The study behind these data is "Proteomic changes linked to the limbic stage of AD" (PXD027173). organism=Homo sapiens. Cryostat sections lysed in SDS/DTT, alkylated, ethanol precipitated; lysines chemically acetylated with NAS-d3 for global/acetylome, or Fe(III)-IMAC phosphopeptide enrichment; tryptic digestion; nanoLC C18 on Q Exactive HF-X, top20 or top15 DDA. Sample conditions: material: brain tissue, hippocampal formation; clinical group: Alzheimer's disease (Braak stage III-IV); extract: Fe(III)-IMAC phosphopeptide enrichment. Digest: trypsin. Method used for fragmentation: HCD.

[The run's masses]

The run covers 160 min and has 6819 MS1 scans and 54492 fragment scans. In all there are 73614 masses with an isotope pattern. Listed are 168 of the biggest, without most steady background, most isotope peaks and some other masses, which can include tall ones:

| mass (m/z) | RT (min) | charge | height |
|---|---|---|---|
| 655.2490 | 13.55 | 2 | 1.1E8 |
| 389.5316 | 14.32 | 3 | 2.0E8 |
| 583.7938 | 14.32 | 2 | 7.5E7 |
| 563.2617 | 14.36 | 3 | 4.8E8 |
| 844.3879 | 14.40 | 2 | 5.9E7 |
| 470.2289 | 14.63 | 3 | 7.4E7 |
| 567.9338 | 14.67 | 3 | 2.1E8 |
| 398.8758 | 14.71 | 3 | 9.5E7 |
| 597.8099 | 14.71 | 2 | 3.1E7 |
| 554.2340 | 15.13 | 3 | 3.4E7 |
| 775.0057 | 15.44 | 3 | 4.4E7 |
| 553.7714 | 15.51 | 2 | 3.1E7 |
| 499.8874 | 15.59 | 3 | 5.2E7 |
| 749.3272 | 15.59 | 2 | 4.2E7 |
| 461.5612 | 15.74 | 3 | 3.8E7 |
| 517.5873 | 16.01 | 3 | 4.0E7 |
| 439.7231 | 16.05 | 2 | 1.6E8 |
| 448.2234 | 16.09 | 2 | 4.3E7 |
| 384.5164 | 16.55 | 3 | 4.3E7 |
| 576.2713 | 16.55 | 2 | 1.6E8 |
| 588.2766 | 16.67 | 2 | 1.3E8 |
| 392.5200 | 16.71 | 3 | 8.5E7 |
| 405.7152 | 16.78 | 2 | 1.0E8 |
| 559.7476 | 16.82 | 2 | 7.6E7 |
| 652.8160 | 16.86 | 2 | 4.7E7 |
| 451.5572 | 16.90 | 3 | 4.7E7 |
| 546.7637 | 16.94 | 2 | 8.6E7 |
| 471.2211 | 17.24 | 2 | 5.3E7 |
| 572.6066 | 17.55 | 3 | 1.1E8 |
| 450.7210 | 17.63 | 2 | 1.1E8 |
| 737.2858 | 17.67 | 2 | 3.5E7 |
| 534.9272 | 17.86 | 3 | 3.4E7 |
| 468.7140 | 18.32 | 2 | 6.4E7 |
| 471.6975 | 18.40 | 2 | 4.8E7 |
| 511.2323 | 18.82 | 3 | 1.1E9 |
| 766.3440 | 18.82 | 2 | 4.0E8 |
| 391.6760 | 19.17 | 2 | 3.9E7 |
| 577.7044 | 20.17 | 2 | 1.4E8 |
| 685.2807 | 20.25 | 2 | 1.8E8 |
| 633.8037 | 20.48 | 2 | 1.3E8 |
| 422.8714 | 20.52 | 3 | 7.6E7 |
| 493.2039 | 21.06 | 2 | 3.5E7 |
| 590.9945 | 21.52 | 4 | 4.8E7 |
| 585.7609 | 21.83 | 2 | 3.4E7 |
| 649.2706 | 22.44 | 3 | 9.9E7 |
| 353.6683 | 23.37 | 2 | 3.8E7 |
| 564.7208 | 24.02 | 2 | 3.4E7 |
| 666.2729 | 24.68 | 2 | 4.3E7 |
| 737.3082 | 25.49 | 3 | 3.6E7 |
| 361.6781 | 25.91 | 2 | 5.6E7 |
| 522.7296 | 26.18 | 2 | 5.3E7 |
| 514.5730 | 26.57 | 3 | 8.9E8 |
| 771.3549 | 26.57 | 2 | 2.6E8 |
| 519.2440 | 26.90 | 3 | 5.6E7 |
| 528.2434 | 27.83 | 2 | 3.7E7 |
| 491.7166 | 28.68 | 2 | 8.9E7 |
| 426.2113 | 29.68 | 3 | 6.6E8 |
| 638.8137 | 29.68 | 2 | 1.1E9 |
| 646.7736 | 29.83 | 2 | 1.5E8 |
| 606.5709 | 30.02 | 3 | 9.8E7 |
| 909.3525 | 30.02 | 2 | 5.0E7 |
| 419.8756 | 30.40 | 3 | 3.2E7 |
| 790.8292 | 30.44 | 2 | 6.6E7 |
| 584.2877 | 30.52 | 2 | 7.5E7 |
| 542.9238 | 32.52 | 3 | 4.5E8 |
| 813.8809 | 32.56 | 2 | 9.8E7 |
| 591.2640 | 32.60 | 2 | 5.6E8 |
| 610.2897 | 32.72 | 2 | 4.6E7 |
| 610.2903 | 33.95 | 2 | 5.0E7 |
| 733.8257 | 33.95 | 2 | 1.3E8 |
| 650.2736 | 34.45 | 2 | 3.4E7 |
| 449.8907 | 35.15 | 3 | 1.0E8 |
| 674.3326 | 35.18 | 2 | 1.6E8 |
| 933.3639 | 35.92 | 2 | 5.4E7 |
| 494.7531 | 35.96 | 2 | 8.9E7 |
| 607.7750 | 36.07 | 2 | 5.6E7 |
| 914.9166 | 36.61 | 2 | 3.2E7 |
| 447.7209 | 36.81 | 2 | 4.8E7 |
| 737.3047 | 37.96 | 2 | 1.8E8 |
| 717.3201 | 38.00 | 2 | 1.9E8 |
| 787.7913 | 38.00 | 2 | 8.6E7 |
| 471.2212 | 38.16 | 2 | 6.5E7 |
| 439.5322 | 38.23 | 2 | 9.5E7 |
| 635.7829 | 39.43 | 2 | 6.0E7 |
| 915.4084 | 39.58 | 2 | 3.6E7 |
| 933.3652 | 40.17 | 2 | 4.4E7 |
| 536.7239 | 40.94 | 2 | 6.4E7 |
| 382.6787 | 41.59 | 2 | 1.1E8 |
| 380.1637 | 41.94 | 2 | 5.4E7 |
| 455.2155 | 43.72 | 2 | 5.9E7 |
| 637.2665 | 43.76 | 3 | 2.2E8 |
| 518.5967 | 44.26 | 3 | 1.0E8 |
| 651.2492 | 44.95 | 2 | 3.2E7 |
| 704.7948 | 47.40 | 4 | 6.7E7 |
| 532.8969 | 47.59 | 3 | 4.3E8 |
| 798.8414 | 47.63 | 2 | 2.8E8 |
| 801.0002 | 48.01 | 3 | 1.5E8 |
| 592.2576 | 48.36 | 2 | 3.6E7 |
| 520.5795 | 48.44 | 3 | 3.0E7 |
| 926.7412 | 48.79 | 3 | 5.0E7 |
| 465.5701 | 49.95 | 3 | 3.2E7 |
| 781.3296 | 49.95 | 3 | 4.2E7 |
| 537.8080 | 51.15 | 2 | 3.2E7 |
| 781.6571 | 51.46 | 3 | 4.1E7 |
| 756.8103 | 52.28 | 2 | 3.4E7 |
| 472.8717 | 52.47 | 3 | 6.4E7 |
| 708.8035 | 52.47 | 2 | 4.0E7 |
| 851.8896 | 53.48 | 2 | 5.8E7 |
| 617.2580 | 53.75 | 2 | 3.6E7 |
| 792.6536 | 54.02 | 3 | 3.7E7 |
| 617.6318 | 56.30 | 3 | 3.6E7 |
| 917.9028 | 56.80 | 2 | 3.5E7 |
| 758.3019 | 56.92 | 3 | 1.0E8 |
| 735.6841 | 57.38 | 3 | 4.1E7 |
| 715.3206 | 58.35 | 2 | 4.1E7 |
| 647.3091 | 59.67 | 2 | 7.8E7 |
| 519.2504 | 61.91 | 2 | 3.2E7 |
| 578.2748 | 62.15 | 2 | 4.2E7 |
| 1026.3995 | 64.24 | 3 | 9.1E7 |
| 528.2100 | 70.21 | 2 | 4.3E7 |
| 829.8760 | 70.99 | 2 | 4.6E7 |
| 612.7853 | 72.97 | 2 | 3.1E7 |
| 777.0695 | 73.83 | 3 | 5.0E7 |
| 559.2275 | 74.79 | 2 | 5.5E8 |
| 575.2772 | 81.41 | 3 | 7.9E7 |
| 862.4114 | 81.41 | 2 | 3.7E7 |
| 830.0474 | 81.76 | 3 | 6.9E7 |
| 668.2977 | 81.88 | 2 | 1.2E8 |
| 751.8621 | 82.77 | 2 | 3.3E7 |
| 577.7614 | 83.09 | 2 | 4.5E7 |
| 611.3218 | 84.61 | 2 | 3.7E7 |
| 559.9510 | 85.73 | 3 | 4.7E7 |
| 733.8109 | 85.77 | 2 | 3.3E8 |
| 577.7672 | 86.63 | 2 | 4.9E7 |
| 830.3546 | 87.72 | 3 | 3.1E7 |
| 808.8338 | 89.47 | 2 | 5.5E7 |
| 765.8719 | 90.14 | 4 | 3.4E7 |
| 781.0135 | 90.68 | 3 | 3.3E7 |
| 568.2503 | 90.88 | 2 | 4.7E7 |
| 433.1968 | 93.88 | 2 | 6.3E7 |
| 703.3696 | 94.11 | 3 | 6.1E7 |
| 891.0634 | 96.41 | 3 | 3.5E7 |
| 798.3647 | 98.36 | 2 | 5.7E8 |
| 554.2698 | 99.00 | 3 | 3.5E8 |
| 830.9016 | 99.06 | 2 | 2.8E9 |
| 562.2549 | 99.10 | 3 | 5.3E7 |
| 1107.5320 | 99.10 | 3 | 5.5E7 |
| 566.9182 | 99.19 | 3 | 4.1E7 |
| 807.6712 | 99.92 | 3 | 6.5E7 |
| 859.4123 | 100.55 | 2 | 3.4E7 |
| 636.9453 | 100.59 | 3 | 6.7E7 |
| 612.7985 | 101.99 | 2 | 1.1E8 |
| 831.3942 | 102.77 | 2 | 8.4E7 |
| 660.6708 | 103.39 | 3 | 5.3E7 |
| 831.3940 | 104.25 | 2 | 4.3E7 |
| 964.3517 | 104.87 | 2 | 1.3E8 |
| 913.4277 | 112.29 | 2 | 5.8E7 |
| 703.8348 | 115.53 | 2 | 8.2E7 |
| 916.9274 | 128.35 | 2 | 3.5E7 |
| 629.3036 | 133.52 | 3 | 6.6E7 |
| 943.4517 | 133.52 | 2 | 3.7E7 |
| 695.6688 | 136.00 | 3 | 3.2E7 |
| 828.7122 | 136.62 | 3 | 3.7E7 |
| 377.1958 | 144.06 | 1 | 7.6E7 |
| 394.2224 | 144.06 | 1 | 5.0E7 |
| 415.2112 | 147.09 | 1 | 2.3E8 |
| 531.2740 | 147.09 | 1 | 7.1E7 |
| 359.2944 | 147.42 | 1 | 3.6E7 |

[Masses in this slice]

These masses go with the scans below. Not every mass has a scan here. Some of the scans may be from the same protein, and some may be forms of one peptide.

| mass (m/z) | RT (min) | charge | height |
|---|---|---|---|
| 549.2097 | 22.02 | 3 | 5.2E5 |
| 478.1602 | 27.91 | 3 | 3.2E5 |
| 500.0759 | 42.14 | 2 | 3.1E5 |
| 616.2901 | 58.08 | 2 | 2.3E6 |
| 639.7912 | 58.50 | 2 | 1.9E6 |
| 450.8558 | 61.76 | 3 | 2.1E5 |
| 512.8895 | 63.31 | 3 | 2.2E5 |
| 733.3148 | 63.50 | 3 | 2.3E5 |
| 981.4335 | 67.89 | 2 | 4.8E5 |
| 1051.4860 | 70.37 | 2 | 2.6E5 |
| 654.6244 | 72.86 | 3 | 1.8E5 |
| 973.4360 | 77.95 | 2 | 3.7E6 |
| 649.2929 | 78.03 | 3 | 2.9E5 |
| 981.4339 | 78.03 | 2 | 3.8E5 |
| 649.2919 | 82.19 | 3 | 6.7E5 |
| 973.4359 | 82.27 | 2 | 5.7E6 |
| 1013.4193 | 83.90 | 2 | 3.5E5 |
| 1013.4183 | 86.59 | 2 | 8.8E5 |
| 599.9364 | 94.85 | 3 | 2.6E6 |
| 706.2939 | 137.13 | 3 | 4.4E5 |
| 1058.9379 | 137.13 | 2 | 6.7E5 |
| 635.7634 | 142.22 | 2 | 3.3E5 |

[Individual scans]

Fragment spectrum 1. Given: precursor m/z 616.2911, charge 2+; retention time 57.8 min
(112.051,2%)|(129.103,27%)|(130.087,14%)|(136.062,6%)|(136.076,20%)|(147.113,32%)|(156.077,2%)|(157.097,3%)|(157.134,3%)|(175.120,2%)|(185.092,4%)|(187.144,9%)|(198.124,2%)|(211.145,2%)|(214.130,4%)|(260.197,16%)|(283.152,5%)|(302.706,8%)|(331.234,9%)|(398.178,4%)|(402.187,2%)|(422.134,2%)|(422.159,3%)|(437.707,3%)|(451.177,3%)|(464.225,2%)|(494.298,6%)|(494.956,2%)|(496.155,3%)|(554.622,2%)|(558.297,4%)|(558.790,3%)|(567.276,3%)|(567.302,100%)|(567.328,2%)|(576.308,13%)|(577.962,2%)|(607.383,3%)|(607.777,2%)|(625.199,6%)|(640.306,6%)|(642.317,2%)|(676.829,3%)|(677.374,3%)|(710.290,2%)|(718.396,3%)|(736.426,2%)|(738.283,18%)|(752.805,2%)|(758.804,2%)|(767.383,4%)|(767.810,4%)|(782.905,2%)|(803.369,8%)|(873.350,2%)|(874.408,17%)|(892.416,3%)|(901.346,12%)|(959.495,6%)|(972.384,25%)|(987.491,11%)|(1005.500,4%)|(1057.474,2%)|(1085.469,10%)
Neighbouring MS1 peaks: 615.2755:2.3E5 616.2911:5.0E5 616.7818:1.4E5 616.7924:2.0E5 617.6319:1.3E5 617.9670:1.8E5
Peak labels:
- 129.103: y1-H2O
- 130.087: y1-NH3
- 136.076: immonium Y
- 147.113: y1
- 214.130: b2
- 260.197: y2
- 283.152: b3-H3PO4
- 331.234: y3
- 398.178: b4-H3PO4
- 402.187: b7-H3PO4++
- 437.707: b8-H3PO4++
- 451.177: b7++
- 494.298: y4
- 496.155: b4
- 567.302: prec-H3PO4++
- 607.383: y5
- 607.777: prec-NH3++
- 625.199: b5
- 640.306: b6-H3PO4
- 710.290: a6
- 736.426: y6
- 738.283: b6
- 803.369: b7-H3PO4
- 873.350: a7
- 874.408: b8-H3PO4
- 901.346: b7
- 972.384: b8
- 987.491: b9-H3PO4
- 1057.474: a9
- 1085.469: b9
Likeliest peptide: RGS(+79.97)DELYAIK
P(correct): 99%
Source protein: Protein kinase C gamma type (PRKCG, P05129)

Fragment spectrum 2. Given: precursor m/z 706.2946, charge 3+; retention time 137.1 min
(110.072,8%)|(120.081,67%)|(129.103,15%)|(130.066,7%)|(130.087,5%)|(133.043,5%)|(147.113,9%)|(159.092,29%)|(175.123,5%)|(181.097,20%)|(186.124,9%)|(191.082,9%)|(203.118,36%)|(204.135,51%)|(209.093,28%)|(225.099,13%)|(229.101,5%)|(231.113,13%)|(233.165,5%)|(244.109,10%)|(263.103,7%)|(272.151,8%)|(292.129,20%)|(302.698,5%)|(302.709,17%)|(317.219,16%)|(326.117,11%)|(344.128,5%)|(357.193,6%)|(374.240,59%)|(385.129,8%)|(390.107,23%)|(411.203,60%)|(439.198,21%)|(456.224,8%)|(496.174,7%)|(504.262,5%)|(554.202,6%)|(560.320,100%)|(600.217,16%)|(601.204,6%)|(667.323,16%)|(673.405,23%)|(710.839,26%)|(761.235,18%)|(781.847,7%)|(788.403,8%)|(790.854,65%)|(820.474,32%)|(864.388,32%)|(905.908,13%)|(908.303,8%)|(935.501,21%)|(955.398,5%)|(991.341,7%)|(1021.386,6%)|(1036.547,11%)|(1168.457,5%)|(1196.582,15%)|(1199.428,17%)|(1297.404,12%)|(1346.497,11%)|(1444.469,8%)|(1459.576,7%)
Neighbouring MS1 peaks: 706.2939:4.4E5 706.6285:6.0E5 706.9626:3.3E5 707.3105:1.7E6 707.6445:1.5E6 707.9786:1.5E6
Peak labels:
- 110.072: immonium H
- 120.081: immonium F
- 129.103: y1-H2O
- 130.087: y1-NH3
- 133.043: immonium C(cam)
- 147.113: y1
- 159.092: immonium W
- 181.097: a2
- 186.124: y2-H2O
- 191.082: b2-H2O
- 204.135: y2
- 209.093: b2
- 225.099: int. SH
- 244.109: int. WG
- 263.103: int. DF
- 272.151: y5-NH3++
- 292.129: b3-H3PO4
- 317.219: y3
- 357.193: int. IWG
- 374.240: y4
- 385.129: int. C(+57.02)SH
- 390.107: b3
- 439.198: b4-H3PO4
- 504.262: int. FIWG
- 560.320: y5
- 600.217: b10-H3PO4++
- 667.323: y11++
- 673.405: y6
- 710.839: y12++
- 781.847: y13-H2O++
- 790.854: y13++
- 820.474: y7
- 864.388: y14++
- 905.908: y15-H3PO4++
- 935.501: y8
- 1036.547: y9
- 1196.582: y10
- 1199.428: b10-H3PO4
- 1297.404: b10
- 1346.497: b11-H3PO4
- 1444.469: b11
- 1459.576: b12-H3PO4
Likeliest peptide: (-17.03)-QPT(+79.97)FC(+57.02)SHC(+57.02)TDFIWGIGK
P(correct): 99%
Source protein: Protein kinase C gamma type (PRKCG, P05129)

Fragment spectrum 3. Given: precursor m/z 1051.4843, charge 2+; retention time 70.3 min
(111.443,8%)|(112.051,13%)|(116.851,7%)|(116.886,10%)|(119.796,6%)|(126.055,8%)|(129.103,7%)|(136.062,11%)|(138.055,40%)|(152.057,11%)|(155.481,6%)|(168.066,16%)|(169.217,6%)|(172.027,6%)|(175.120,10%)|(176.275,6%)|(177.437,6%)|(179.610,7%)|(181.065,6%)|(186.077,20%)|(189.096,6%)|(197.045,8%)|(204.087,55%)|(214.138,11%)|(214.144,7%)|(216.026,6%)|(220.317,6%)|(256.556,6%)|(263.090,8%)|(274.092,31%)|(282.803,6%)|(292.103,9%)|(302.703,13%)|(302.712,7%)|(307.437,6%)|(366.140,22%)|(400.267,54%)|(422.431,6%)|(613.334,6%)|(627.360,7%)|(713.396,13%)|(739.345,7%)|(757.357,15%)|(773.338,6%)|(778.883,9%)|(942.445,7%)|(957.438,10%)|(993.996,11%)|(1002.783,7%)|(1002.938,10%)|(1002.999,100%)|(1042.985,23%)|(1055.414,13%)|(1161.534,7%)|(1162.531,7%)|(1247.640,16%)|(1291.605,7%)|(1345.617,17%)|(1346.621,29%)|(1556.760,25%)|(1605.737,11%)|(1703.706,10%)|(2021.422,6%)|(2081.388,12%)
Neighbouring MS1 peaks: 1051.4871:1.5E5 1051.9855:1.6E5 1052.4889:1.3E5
Peak labels:
- 175.120: y1
- 400.267: y3
- 713.396: y6
- 739.345: b8-H2O
- 757.357: b8
- 1161.534: y10
- 1162.531: y10 iso1
- 1247.640: y12-H3PO4
- 1291.605: b14-H3PO4
- 1345.617: y12
- 1346.621: y12 iso1
Likeliest peptide: MGPSSSPIPSPSPS(+79.97)PTDPKR
P(correct): 75%
Next best: MGPSSSPIPSPS(+79.97)PSPTDPKR 10%
Source protein: Protein kinase C gamma type (PRKCG, P05129)

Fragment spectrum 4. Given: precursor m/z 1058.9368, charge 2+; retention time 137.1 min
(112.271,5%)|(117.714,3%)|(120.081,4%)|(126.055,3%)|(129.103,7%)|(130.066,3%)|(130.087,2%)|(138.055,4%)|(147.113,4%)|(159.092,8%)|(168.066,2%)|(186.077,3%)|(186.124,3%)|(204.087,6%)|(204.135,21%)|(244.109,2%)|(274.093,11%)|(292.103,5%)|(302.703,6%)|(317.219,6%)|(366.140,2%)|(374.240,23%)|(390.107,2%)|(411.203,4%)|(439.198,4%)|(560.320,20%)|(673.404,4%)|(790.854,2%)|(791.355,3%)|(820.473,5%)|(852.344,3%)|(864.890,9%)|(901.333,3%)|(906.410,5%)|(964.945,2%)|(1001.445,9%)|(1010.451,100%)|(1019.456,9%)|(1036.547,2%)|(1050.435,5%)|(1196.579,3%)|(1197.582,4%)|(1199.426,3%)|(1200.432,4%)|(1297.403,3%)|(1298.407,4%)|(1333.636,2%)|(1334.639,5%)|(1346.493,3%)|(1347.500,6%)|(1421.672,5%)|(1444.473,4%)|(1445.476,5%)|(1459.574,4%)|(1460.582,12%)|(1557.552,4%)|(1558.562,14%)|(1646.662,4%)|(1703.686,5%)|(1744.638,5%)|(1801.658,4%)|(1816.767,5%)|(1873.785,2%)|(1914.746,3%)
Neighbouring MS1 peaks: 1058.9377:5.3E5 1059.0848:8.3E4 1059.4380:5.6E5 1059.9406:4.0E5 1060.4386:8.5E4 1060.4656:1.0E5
Same neutral mass as scan 2, at another charge and at about the same time. Shared peaks include scan 2's y3, y4, y5, y6, y7, y9, y10 and y13++.
Peak labels:
- 120.081: immonium F
- 129.103: y1-H2O
- 130.087: y1-NH3
- 147.113: y1
- 159.092: immonium W
- 186.124: y2-H2O
- 204.135: y2
- 317.219: y3
- 374.240: y4
- 390.107: b3
- 439.198: b4-H3PO4
- 560.320: y5
- 673.404: y6
- 790.854: y13++
- 791.355: y13++ iso1
- 820.473: y7
- 1036.547: y9
- 1196.579: y10
- 1199.426: b10-H3PO4
- 1200.432: b10-H3PO4 iso1
- 1297.403: b10
- 1298.407: b10 iso1
- 1333.636: y11
- 1346.493: b11-H3PO4
- 1444.473: b11
- 1445.476: b11 iso1
- 1459.574: b12-H3PO4
- 1557.552: b12
Likeliest peptide: (-17.03)-QPT(+79.97)FC(+57.02)SHC(+57.02)TDFIWGIGK
P(correct): 98%
Source protein: Protein kinase C gamma type (PRKCG, P05129)

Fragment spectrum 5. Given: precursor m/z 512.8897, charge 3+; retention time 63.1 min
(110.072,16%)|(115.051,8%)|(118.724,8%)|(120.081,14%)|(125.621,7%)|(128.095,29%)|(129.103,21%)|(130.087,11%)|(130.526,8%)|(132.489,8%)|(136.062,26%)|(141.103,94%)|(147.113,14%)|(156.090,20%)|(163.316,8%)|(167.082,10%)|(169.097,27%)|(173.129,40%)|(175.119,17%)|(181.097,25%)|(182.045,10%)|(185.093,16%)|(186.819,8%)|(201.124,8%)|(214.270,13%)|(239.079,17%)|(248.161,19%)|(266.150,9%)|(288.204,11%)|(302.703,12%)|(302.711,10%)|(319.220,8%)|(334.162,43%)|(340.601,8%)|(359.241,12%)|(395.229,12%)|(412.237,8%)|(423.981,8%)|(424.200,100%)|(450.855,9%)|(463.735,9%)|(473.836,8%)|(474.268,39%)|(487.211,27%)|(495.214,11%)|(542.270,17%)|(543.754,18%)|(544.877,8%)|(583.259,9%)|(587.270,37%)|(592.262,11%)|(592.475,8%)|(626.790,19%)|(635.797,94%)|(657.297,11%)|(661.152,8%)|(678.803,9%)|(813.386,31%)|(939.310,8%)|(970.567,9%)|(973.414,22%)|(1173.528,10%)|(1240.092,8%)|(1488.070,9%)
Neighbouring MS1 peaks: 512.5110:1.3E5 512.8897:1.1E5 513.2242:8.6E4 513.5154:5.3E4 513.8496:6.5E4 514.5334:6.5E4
Peak labels:
- 110.072: immonium H
- 169.097: b2-H3PO4
- 175.119: y1
- 239.079: a2
- 266.150: b3-H3PO4
- 424.200: y11+++
- 487.211: y8++
- 542.270: y4
- 543.754: y9++
- 587.270: y10++
- 626.790: y11-H2O++
- 635.797: y11++
- 657.297: y5
- 813.386: y7
- 973.414: y8
- 1173.528: y10
Likeliest peptide: S(+79.97)VPSLC(+57.02)GVDHTER
P(correct): 99%
Source protein: Protein kinase C gamma type (PRKCG, P05129)

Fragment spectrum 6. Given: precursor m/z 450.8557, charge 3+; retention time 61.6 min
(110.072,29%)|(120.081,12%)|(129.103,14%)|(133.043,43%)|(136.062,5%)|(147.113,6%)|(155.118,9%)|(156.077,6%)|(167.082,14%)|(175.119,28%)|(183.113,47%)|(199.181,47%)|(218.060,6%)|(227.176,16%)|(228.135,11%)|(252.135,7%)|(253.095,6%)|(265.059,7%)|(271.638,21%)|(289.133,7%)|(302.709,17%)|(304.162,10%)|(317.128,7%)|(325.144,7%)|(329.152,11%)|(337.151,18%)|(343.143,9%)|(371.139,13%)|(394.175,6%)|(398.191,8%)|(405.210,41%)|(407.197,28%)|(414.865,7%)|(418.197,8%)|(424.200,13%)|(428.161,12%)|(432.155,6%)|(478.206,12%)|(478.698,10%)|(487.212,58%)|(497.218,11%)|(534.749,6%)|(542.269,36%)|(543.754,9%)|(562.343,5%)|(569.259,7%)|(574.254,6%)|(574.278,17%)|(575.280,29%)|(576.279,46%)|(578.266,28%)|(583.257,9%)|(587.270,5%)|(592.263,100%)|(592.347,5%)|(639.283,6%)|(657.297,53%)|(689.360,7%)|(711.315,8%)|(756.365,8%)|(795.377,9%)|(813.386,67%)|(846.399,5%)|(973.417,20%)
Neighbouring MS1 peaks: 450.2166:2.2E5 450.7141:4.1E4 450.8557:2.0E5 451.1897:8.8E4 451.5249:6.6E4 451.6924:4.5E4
Against scan 5, this peptide measures about 186.10 Da lighter. Shared peaks include that scan's y1, y4, y5, y7, y8, y8++ and y9++.
Peak labels:
- 110.072: immonium H
- 133.043: immonium C(cam)
- 167.082: b2-H3PO4
- 175.119: y1
- 218.060: int. C(+57.02)G
- 253.095: int. DH
- 265.059: b2
- 271.638: y4++
- 304.162: y2
- 317.128: int. C(+57.02)GV
- 325.144: y8+++
- 329.152: y5++
- 398.191: y7-H2O++
- 405.210: y3
- 407.197: y7++
- 418.197: prec-H3PO4+++
- 432.155: int. C(+57.02)GVD
- 478.206: y8-H2O++
- 478.698: y8-NH3++
- 487.212: y8++
- 497.218: b5-H3PO4
- 534.749: y9-H2O++
- 542.269: y4
- 543.754: y9++
- 578.266: y10-H3PO4++
- 639.283: y5-H2O
- 657.297: y5
- 711.315: b7-H3PO4
- 756.365: y6
- 795.377: y7-H2O
- 813.386: y7
- 973.417: y8
Likeliest peptide: PS(+79.97)LC(+57.02)GVDHTER
P(correct): 99%
Source protein: Protein kinase C gamma type (PRKCG, P05129)

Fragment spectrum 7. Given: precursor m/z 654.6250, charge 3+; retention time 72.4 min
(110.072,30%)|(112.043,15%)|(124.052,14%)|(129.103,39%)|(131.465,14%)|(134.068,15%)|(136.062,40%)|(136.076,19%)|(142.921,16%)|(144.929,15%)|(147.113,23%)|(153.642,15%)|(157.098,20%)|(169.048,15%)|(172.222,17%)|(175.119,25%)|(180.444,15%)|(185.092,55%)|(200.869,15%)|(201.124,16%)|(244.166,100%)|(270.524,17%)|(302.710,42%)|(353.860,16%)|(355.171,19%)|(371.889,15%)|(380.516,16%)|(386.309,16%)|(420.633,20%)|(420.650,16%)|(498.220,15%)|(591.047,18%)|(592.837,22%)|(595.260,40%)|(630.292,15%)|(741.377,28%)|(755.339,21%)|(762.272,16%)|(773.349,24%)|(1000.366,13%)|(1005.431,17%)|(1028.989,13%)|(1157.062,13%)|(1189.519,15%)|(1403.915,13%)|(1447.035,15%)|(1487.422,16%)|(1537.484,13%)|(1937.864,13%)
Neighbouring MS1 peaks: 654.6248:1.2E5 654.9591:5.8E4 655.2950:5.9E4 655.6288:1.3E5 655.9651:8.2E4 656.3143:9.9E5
Peak labels:
- 129.103: y1-H2O
- 147.113: y1
- 244.166: y2
- 498.220: int. PSPTD
- 595.260: y11++
- 741.377: y7
- 755.339: b8-H2O
- 773.349: b8
- 1005.431: y9
- 1189.519: y11
Likeliest peptide: M(+15.99)GPSSSPIPSPS(+79.97)PSPTDPK
P(correct): 80%
Next best: M(+15.99)GPSSSPIPS(+79.97)PSPSPTDPK 5%
Source protein: Protein kinase C gamma type (PRKCG, P05129)

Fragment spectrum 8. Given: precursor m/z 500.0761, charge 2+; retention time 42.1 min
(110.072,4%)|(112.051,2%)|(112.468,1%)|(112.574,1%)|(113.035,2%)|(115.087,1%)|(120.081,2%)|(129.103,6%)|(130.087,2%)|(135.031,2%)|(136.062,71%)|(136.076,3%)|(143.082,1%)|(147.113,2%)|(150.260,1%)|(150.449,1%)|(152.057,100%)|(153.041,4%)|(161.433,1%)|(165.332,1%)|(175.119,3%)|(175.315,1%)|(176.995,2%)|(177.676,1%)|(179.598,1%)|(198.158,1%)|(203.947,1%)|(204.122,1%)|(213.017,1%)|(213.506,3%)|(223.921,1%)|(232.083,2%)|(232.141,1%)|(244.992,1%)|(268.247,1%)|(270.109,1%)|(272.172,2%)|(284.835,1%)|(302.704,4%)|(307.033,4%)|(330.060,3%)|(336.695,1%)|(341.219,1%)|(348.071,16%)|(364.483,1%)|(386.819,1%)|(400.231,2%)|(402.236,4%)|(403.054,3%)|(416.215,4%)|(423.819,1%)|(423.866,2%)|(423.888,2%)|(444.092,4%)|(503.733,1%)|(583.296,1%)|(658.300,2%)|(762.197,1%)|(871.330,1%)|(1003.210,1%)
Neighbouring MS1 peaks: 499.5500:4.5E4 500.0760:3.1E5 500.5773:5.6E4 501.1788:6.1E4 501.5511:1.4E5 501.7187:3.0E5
Peak labels: no ion series assigned
Likeliest peptide: none found

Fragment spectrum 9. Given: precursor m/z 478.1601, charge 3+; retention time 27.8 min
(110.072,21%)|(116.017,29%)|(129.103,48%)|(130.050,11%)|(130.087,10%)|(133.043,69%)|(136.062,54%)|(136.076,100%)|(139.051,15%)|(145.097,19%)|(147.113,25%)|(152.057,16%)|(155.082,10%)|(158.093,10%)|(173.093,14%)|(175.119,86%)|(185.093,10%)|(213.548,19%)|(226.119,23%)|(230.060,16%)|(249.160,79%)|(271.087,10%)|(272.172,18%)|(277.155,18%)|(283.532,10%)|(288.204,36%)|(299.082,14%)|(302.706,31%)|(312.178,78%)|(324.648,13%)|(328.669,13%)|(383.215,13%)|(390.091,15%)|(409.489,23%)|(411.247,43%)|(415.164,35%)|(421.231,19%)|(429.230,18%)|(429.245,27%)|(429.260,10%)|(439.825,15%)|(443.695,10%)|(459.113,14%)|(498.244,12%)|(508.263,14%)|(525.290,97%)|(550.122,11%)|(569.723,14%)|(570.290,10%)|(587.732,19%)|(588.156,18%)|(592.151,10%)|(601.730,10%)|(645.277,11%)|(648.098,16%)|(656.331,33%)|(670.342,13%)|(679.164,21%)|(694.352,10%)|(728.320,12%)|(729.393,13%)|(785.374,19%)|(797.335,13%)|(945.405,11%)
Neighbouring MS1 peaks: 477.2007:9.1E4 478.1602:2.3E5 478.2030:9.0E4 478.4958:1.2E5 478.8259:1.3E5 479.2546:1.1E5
Peak labels:
- 110.072: immonium H
- 133.043: a1
- 158.093: y1-NH3
- 175.119: y1
- 230.060: b2-H3PO4
- 312.178: y2
- 328.669: y5++
- 390.091: b3-H3PO4
- 411.247: y3
- 508.263: y4-NH3
- 525.290: y4
- 550.122: b4-H3PO4
- 587.732: y9-H3PO4++
- 648.098: b4
- 656.331: y5
- 679.164: b5-H3PO4
- 785.374: y6
- 945.405: y7
Likeliest peptide: C(+57.02)S(+79.97)C(+57.02)C(+57.02)EMNVHR
P(correct): 99%
Source protein: Protein kinase C gamma type (PRKCG, P05129)

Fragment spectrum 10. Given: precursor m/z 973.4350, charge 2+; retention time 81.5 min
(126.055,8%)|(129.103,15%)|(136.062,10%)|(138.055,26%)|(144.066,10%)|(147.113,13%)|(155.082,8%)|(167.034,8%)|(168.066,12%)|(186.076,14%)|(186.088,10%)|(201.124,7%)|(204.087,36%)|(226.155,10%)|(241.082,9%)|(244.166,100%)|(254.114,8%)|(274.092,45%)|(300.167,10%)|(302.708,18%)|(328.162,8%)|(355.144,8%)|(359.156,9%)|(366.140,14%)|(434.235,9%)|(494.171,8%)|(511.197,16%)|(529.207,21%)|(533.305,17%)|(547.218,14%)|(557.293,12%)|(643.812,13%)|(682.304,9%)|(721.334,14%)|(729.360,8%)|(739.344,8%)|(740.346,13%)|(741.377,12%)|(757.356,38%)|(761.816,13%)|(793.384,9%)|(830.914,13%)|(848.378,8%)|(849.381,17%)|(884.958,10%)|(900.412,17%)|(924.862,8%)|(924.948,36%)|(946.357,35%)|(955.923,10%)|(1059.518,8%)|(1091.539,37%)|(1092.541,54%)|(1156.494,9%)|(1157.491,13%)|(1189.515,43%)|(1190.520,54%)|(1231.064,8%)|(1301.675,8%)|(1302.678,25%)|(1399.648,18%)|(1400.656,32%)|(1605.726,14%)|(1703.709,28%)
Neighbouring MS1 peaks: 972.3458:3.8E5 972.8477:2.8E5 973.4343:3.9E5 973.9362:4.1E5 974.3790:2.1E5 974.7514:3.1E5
Peak labels:
- 129.103: y1-H2O
- 147.113: y1
- 226.155: y2-H2O
- 244.166: y2
- 355.144: b4-H2O
- 359.156: int. PSSS
- 529.207: b6-H2O
- 547.218: b6
- 557.293: y5
- 729.360: a8
- 739.344: b8-H2O
- 741.377: y7
- 757.356: b8
- 1091.539: y11-H3PO4
- 1189.515: y11
- 1190.520: y11 iso1
- 1301.675: y13-H3PO4
- 1399.648: y13
Likeliest peptide: MGPSSSPIPSPS(+79.97)PSPTDPK
P(correct): 55%
Next best: MGPSSSPIPS(+79.97)PSPSPTDPK 30%
Source protein: Protein kinase C gamma type (PRKCG, P05129)

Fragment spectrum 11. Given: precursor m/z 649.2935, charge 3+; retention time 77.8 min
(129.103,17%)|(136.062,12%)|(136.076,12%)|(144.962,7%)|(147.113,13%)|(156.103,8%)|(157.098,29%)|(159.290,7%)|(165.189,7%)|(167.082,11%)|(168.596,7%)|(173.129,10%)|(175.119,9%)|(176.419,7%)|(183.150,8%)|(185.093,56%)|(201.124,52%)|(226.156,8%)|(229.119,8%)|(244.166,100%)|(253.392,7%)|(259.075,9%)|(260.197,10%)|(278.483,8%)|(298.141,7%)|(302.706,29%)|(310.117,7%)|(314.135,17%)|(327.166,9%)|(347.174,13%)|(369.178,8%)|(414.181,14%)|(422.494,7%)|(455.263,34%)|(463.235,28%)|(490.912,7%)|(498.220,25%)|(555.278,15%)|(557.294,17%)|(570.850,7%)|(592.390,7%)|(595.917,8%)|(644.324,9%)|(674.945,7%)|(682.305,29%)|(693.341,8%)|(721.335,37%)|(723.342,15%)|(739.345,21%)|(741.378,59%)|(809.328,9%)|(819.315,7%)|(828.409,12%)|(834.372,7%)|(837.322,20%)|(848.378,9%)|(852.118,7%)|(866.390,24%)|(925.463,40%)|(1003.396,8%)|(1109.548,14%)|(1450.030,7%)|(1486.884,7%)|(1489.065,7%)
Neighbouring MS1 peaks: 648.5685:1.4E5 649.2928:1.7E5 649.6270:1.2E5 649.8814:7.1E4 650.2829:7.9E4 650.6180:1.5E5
Peak labels:
- 129.103: y1-H2O
- 147.113: y1
- 226.156: y2-H2O
- 244.166: y2
- 314.135: int. PTD
- 369.178: int. PSPS
- 463.235: y9++
- 498.220: int. PSPTD
- 555.278: y11++
- 557.294: y5
- 644.324: y6
- 739.345: b8-H3PO4
- 741.378: y7
- 809.328: a8
- 819.315: b8-H2O
- 828.409: y8
- 837.322: b8
- 925.463: y9
- 1003.396: b10-H2O
- 1109.548: y11
Likeliest peptide: MGPSSS(+79.97)PIPSPSPSPTDPK
P(correct): 60%
Next best: MGPSS(+79.97)SPIPSPSPSPTDPK 15%; MGPS(+79.97)SSPIPSPSPSPTDPK 10%
Source protein: Protein kinase C gamma type (PRKCG, P05129)

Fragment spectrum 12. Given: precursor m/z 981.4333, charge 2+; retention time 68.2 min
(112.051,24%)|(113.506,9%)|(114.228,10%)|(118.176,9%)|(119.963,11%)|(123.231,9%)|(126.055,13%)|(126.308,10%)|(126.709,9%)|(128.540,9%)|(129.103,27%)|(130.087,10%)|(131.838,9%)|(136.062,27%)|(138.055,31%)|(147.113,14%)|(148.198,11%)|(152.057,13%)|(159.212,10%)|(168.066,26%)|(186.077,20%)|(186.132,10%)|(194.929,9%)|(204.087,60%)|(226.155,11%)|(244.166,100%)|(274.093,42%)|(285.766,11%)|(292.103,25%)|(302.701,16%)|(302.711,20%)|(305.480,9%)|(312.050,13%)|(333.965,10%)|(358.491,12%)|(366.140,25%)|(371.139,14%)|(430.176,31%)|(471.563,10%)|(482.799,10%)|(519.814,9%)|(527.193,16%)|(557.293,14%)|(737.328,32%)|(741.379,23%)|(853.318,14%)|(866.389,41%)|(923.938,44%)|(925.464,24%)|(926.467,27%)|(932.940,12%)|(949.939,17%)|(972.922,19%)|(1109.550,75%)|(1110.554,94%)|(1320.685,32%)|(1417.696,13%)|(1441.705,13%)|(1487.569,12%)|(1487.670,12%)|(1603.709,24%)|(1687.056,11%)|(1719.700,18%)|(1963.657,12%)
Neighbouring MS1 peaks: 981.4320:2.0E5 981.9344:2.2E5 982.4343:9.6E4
Peak labels:
- 129.103: y1-H2O
- 130.087: y1-NH3
- 147.113: y1
- 226.155: y2-H2O
- 244.166: y2
- 371.139: b4-H2O
- 557.293: y5
- 741.379: y7
- 853.318: b8
- 925.464: y9
- 926.467: y9 iso1
- 972.922: prec-NH3++
- 1109.550: y11
- 1110.554: y11 iso1
Likeliest peptide: M(+15.99)GPSSS(+79.97)PIPSPSPSPTDPK
P(correct): 70%
Next best: M(+15.99)GPSS(+79.97)SPIPSPSPSPTDPK 10%; M(+15.99)GPS(+79.97)SSPIPSPSPSPTDPK 10%
Source protein: Protein kinase C gamma type (PRKCG, P05129)

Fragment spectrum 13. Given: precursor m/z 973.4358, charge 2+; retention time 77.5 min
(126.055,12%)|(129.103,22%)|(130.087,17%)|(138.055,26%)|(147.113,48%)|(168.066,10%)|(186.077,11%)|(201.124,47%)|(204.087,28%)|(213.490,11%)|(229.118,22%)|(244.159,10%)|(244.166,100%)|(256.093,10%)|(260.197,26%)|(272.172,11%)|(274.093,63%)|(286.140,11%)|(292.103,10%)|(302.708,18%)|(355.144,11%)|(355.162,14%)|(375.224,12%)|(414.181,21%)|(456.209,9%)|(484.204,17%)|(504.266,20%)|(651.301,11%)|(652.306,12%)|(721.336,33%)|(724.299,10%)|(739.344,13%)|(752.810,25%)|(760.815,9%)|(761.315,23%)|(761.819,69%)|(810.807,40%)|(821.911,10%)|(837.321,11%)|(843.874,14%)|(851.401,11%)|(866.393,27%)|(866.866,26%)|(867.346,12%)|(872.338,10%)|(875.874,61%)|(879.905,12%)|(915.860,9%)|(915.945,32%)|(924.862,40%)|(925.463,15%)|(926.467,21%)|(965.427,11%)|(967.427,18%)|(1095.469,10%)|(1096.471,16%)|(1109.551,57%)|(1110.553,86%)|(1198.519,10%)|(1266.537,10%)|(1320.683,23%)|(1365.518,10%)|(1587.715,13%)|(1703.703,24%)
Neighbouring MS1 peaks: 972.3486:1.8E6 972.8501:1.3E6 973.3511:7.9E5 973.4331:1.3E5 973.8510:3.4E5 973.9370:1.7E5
Peak labels:
- 129.103: y1-H2O
- 130.087: y1-NH3
- 147.113: y1
- 244.166: y2
- 355.144: b4-H2O
- 739.344: b8-H3PO4
- 837.321: b8
- 925.463: y9
- 1109.551: y11
Likeliest peptide: MGPSSS(+79.97)PIPSPSPSPTDPK
P(correct): 45%
Next best: MGPSS(+79.97)SPIPSPSPSPTDPK 5%
Source protein: Protein kinase C gamma type (PRKCG, P05129), if the peptide is right

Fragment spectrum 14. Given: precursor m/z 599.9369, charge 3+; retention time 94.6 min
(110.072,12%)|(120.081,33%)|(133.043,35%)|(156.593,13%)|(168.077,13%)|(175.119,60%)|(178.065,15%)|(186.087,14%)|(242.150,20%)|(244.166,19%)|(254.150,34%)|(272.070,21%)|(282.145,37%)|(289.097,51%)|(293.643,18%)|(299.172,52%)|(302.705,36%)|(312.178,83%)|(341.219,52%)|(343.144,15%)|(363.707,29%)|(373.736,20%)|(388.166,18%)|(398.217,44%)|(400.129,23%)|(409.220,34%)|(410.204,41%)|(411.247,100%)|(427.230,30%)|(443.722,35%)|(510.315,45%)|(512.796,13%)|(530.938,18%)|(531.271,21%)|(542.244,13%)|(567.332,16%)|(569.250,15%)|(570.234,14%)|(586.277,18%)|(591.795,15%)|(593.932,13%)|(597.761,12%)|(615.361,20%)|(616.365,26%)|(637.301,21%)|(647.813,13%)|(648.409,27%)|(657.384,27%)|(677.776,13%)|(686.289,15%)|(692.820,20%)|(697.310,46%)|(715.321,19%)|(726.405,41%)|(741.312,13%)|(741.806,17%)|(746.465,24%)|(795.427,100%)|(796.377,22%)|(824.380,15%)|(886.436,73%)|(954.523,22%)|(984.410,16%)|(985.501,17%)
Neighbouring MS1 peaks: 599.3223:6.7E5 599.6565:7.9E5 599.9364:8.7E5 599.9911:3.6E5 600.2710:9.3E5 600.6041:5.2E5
Peak labels:
- 110.072: immonium H
- 120.081: immonium F
- 133.043: immonium C(cam)
- 156.593: y2++
- 168.077: b2-H2O
- 175.119: y1
- 186.087: b2
- 242.150: int. LQ
- 282.145: b3-NH3
- 289.097: int. QC(+57.02)
- 299.172: b3
- 312.178: y2
- 363.707: y6-H3PO4++
- 388.166: int. C(+57.02)QV
- 409.220: b4-H2O
- 410.204: b4-NH3
- 411.247: y3
- 427.230: b4
- 443.722: y7-H3PO4++
- 510.315: y4
- 542.244: y8++
- 569.250: b5-H2O
- 570.234: b5-NH3
- 593.932: prec-H2O+++
- 597.761: y9-NH3++
- 637.301: y10-H3PO4++
- 657.384: y5
- 677.776: y10-NH3++
- 686.289: y10++
- 697.310: b6-H2O
- 715.321: b6
- 726.405: y6-H3PO4
- 741.312: y11-H2O++
- 741.806: y11-NH3++
- 796.377: b7-H2O
- 824.380: y6
- 886.436: y7-H3PO4
- 984.410: y7
- 985.501: y8-H3PO4
Likeliest peptide: QGLQC(+57.02)QVC(+57.02)S(+79.97)FVVHR
P(correct): 99%
Source protein: Protein kinase C gamma type (PRKCG, P05129)

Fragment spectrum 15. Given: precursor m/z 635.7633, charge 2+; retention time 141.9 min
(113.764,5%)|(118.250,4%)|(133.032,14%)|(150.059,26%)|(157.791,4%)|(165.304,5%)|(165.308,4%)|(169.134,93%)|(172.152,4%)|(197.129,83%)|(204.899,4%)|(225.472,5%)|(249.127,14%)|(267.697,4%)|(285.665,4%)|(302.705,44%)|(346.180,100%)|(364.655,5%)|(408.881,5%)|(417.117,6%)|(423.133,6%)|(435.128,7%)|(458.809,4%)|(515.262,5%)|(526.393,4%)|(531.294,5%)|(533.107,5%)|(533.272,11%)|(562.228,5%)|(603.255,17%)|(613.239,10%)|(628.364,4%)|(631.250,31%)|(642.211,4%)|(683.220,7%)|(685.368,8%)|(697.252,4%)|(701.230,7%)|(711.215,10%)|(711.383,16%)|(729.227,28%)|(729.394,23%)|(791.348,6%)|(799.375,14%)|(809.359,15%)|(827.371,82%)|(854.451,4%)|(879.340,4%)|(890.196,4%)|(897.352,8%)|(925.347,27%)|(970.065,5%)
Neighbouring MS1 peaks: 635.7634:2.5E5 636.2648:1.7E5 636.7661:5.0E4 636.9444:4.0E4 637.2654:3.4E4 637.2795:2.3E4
Peak labels:
- 150.059: y1
- 169.134: int. PV-CO
- 197.129: int. PV
- 249.127: y2
- 346.180: y3
- 435.128: b4-H3PO4
- 533.107: b4
- 562.228: int. PTS(+79.97)PV
- 631.250: b6-H3PO4
- 701.230: a6
- 711.215: b6-H2O
- 729.227: b6
- 827.371: b8-H3PO4
- 897.352: a8
- 925.347: b8
Likeliest peptide: S(+79.97)PTS(+79.97)PVPVPVM
P(correct): 65%
Next best: SPT(+79.97)S(+79.97)PVPVPVM 15%; S(+79.97)PT(+79.97)SPVPVPVM 15%
Source protein: Protein kinase C gamma type (PRKCG, P05129)

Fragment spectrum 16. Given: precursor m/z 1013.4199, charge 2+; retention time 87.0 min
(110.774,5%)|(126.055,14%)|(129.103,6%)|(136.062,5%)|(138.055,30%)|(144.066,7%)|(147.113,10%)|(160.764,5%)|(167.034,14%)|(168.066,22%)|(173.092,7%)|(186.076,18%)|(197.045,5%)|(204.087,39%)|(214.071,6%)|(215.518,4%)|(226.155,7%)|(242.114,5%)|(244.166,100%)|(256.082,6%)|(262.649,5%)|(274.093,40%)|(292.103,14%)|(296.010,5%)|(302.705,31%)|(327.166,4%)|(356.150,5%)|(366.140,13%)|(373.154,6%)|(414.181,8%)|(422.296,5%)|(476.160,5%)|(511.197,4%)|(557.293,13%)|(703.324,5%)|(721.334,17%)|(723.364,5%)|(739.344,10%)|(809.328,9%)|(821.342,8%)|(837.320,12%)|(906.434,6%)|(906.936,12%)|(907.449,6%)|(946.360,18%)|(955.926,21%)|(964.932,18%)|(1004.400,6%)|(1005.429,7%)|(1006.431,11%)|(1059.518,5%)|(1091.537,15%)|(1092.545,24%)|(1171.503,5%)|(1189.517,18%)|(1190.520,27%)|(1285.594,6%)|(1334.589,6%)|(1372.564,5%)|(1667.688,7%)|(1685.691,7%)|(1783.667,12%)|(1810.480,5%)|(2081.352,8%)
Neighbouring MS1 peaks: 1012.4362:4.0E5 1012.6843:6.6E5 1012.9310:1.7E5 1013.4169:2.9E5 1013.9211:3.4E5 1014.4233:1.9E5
Peak labels:
- 129.103: y1-H2O
- 147.113: y1
- 226.155: y2-H2O
- 242.114: int. GPS
- 244.166: y2
- 373.154: b4
- 557.293: y5
- 723.364: y7-H3PO4
- 739.344: b8-H3PO4
- 809.328: a8
- 821.342: y7
- 837.320: b8
- 907.449: y9-H3PO4
- 1005.429: y9
- 1091.537: y11-H3PO4
- 1171.503: y11-H2O
- 1189.517: y11
Likeliest peptide: MGPSSS(+79.97)PIPSPSPS(+79.97)PTDPK
P(correct): 70%
Next best: MGPSS(+79.97)SPIPSPSPS(+79.97)PTDPK 15%
Source protein: Protein kinase C gamma type (PRKCG, P05129)

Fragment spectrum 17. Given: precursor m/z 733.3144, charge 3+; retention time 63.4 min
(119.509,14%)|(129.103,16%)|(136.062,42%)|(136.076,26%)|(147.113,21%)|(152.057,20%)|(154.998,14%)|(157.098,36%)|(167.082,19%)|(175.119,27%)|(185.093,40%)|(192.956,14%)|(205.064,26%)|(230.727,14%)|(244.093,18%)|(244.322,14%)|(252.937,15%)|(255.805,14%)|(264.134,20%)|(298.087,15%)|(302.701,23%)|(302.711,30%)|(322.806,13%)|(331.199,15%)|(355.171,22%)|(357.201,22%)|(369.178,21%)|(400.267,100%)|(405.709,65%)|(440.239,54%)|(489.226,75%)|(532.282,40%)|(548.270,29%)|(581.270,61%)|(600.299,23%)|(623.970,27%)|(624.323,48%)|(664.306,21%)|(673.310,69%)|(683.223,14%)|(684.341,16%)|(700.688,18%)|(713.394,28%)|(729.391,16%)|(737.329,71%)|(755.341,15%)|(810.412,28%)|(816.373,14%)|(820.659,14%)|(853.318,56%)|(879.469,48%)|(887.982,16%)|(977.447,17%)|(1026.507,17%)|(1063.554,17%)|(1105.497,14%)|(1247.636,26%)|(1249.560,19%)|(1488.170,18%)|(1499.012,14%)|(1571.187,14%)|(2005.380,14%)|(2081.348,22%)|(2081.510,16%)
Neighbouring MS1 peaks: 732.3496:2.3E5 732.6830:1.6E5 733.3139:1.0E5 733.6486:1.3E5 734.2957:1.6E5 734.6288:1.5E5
Peak labels:
- 157.098: int. PS-CO
- 167.082: int. PS-H2O
- 175.119: y1
- 185.093: int. PS
- 205.064: b2
- 357.201: y6++
- 369.178: int. PSPS
- 400.267: y3
- 440.239: y8-H3PO4++
- 489.226: y8++
- 532.282: y10-H3PO4++
- 581.270: y10++
- 624.323: y12-H3PO4++
- 664.306: y12-H2O++
- 673.310: y12++
- 713.394: y6
- 729.391: y14-H3PO4++
- 755.341: b8-H3PO4
- 853.318: b8
- 879.469: y8-H3PO4
- 977.447: y8
- 1063.554: y10-H3PO4
- 1247.636: y12-H3PO4
Likeliest peptide: M(+15.99)GPSSS(+79.97)PIPSPSPS(+79.97)PTDPKR
P(correct): 50%
Next best: M(+15.99)GPS(+79.97)SSPIPSPSPS(+79.97)PTDPKR 20%; M(+15.99)GPSS(+79.97)SPIPSPSPS(+79.97)PTDPKR 15%
Source protein: Protein kinase C gamma type (PRKCG, P05129)

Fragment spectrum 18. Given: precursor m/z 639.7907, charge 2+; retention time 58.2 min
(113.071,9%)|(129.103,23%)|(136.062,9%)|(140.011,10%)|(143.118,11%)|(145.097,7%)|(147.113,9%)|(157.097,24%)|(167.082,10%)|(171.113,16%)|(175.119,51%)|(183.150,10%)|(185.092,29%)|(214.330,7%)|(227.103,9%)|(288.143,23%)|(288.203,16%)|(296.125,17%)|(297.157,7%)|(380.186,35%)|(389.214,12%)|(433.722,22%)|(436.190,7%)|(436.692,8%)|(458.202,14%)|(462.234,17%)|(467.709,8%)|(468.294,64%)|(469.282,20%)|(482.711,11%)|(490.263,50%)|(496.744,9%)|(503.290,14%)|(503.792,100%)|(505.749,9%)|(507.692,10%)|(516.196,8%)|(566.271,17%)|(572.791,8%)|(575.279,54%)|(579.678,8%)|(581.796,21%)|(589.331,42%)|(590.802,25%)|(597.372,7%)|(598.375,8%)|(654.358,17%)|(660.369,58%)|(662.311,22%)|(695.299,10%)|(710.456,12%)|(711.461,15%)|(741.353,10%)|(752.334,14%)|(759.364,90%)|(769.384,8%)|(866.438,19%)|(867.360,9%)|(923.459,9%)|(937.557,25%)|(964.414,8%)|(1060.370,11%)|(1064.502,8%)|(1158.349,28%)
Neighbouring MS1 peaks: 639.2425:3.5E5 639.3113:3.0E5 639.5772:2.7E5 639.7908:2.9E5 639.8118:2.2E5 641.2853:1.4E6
Peak labels:
- 143.118: a2
- 171.113: b2
- 175.119: y1
- 288.203: y2
- 297.157: b4-H2O
- 433.722: y8-H3PO4++
- 462.234: y9-H3PO4++
- 468.294: y4-H3PO4
- 482.711: y8++
- 505.749: y10-H3PO4++
- 566.271: y4
- 590.802: prec-H3PO4++
- 654.358: y6-H3PO4
- 752.334: y6
- 769.384: y7-H3PO4
- 866.438: y8-H3PO4
- 867.360: y7
- 923.459: y9-H3PO4
- 964.414: y8
Likeliest peptide: LGSGPDGEPT(+79.97)IR
P(correct): 99%
Source protein: Protein kinase C gamma type (PRKCG, P05129)

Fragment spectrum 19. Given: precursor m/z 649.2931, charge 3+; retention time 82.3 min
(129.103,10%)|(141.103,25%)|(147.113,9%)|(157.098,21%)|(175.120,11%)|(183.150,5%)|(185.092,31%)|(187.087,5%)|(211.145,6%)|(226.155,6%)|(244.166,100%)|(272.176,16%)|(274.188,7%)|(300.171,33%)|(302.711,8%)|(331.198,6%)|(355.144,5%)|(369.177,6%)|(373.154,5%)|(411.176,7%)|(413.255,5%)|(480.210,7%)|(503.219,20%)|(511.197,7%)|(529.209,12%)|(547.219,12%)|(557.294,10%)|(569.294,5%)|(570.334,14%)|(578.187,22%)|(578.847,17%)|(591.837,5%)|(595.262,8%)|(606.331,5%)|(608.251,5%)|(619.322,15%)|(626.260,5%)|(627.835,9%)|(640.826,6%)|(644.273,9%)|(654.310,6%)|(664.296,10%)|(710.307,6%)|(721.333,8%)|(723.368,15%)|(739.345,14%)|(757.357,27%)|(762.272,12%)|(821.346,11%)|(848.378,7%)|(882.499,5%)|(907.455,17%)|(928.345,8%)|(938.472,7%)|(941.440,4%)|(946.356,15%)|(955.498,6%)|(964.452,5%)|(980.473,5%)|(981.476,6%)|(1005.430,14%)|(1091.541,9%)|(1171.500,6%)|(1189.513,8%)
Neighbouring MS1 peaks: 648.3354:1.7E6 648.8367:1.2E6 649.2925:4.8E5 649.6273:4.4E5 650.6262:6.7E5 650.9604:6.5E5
Peak labels:
- 129.103: y1-H2O
- 147.113: y1
- 157.098: int. PS-CO
- 183.150: int. PI-CO
- 185.092: int. PS
- 211.145: int. PI
- 226.155: y2-H2O
- 244.166: y2
- 355.144: b4-H2O
- 369.177: int. PSPS
- 373.154: b4
- 411.176: y7++
- 503.219: y9++
- 529.209: b6-H2O
- 547.219: b6
- 557.294: y5
- 569.294: int. PSSSPI
- 578.187: int. PS(+79.97)PTD
- 595.262: y11++
- 626.260: b7-H2O
- 644.273: b7
- 723.368: y7-H3PO4
- 739.345: b8-H2O
- 757.357: b8
- 821.346: y7
- 907.455: y9-H3PO4
- 941.440: b10
- 1005.430: y9
- 1091.541: y11-H3PO4
- 1171.500: y11-H2O
- 1189.513: y11
Likeliest peptide: MGPSSSPIPSPSPS(+79.97)PTDPK
P(correct): 98%
Source protein: Protein kinase C gamma type (PRKCG, P05129)

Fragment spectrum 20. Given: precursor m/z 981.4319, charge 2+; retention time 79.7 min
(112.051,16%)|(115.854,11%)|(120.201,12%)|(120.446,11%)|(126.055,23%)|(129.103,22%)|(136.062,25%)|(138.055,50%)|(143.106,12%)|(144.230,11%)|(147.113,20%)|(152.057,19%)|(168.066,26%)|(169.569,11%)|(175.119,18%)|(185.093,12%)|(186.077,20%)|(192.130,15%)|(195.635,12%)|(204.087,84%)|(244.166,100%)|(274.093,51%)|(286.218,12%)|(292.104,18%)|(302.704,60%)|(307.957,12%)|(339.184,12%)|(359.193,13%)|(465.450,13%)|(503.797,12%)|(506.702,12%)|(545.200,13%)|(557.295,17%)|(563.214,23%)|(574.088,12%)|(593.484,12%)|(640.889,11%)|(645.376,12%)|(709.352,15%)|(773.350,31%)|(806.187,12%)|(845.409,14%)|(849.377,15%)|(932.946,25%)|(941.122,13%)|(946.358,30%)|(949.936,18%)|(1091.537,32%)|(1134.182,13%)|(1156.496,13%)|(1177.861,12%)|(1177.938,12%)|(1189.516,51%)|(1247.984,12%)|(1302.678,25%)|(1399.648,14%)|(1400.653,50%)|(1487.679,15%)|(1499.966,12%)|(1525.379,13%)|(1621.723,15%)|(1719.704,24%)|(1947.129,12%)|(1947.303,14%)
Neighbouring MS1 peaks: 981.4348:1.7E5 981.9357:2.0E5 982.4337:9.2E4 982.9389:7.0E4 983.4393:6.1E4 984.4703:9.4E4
Relative to scan 19, this peptide measures about 15.99 Da heavier. Recurring here: scan 19's y1, y2, y5 and y11. Shifted by that mass: that scan's b6 to 563.214, b8 to 773.350.
Peak labels:
- 129.103: y1-H2O
- 147.113: y1
- 244.166: y2
- 359.193: y3
- 545.200: b6-H2O
- 557.295: y5
- 563.214: b6
- 709.352: b8-CH4SO
- 773.350: b8
- 1091.537: y11-H3PO4
- 1189.516: y11
- 1399.648: y13
Likeliest peptide: M(+15.99)GPSSSPIPSPSPS(+79.97)PTDPK
P(correct): 60%
Next best: M(+15.99)GPSSSPIPSPS(+79.97)PSPTDPK 25%; M(+15.99)GPSSSPIPS(+79.97)PSPSPTDPK 5%
Source protein: Protein kinase C gamma type (PRKCG, P05129)

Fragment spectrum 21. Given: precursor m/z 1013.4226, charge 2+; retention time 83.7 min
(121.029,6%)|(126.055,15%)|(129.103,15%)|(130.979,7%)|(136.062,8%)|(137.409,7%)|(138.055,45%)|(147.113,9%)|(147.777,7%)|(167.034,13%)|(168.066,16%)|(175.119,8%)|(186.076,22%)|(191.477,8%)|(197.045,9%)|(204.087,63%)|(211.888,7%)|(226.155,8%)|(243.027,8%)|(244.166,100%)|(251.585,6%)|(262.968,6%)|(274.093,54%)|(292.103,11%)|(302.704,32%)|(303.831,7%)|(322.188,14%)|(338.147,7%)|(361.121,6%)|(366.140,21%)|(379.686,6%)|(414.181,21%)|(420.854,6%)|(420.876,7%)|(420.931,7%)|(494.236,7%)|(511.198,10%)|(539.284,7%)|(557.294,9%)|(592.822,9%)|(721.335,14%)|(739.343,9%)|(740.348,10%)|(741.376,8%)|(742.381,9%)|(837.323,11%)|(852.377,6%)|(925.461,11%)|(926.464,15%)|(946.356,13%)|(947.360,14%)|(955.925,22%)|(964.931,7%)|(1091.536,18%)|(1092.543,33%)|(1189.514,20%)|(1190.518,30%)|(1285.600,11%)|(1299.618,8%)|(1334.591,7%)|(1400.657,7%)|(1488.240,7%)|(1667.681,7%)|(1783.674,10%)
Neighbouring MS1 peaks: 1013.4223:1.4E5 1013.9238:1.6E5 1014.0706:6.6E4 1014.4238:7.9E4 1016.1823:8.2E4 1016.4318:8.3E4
Relative to scan 19, the neutral mass is about 79.97 Da heavier. Shared peaks include that scan's y1, y2, y5 and y11. Moved by the same mass: that scan's b8 to 837.323.
Peak labels:
- 129.103: y1-H2O
- 147.113: y1
- 226.155: y2-H2O
- 244.166: y2
- 539.284: y5-H2O
- 557.294: y5
- 739.343: b8-H3PO4
- 741.376: y7
- 837.323: b8
- 925.461: y9
- 1091.536: y11-H3PO4
- 1189.514: y11
Likeliest peptide: MGPSSS(+79.97)PIPS(+79.97)PSPSPTDPK
P(correct): 65%
Next best: MGPSS(+79.97)SPIPS(+79.97)PSPSPTDPK 15%; MGPS(+79.97)SSPIPS(+79.97)PSPSPTDPK 5%
Source protein: Protein kinase C gamma type (PRKCG, P05129)

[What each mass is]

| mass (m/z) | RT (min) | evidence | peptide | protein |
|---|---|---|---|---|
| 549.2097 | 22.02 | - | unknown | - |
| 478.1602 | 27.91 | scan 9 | C(+57.02)S(+79.97)C(+57.02)C(+57.02)EMNVHR | PRKCG |
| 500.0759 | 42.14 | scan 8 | unknown | - |
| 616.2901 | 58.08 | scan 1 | RGS(+79.97)DELYAIK | PRKCG |
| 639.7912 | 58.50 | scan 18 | LGSGPDGEPT(+79.97)IR | PRKCG |
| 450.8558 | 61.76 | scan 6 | PS(+79.97)LC(+57.02)GVDHTER | PRKCG |
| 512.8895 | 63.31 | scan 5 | S(+79.97)VPSLC(+57.02)GVDHTER | PRKCG |
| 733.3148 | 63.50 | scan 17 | M(+15.99)GPSSS(+79.97)PIPSPSPS(+79.97)PTDPKR (site uncertain) | PRKCG |
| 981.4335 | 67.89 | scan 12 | M(+15.99)GPSSS(+79.97)PIPSPSPSPTDPK (site uncertain) | PRKCG |
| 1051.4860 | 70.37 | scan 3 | MGPSSSPIPSPSPS(+79.97)PTDPKR (site uncertain) | PRKCG |
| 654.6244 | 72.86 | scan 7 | M(+15.99)GPSSSPIPSPS(+79.97)PSPTDPK (site uncertain) | PRKCG |
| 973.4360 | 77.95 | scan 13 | MGPSSS(+79.97)PIPSPSPSPTDPK (only a guess) | PRKCG, if the peptide is right |
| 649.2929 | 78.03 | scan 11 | MGPSSS(+79.97)PIPSPSPSPTDPK (site uncertain) | PRKCG |
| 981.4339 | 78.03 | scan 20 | M(+15.99)GPSSSPIPSPSPS(+79.97)PTDPK (site uncertain) | PRKCG |
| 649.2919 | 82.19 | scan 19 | MGPSSSPIPSPSPS(+79.97)PTDPK | PRKCG |
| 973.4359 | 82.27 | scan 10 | MGPSSSPIPSPS(+79.97)PSPTDPK (site uncertain) | PRKCG |
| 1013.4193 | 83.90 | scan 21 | MGPSSS(+79.97)PIPS(+79.97)PSPSPTDPK (site uncertain) | PRKCG |
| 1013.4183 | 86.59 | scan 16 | MGPSSS(+79.97)PIPSPSPS(+79.97)PTDPK (site uncertain) | PRKCG |
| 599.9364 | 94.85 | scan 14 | QGLQC(+57.02)QVC(+57.02)S(+79.97)FVVHR | PRKCG |
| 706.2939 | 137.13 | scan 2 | (-17.03)-QPT(+79.97)FC(+57.02)SHC(+57.02)TDFIWGIGK | PRKCG |
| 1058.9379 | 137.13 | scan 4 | (-17.03)-QPT(+79.97)FC(+57.02)SHC(+57.02)TDFIWGIGK | PRKCG |
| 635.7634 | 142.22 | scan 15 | S(+79.97)PTS(+79.97)PVPVPVM (site uncertain) | PRKCG |

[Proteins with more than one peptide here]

- Scans 1, 2, 3, 4, 5, 6, 7, 9, 10, 11, 12, 14, 15, 16, 17, 18, 19, 20 and 21: 10 peptides of Protein kinase C gamma type (PRKCG, P05129). These scans cover residues 45-75, 131-140, 145-157, 317-336, 371-380, 598-609 and 687-697 of its 697 residues. Scan 13 may belong here too.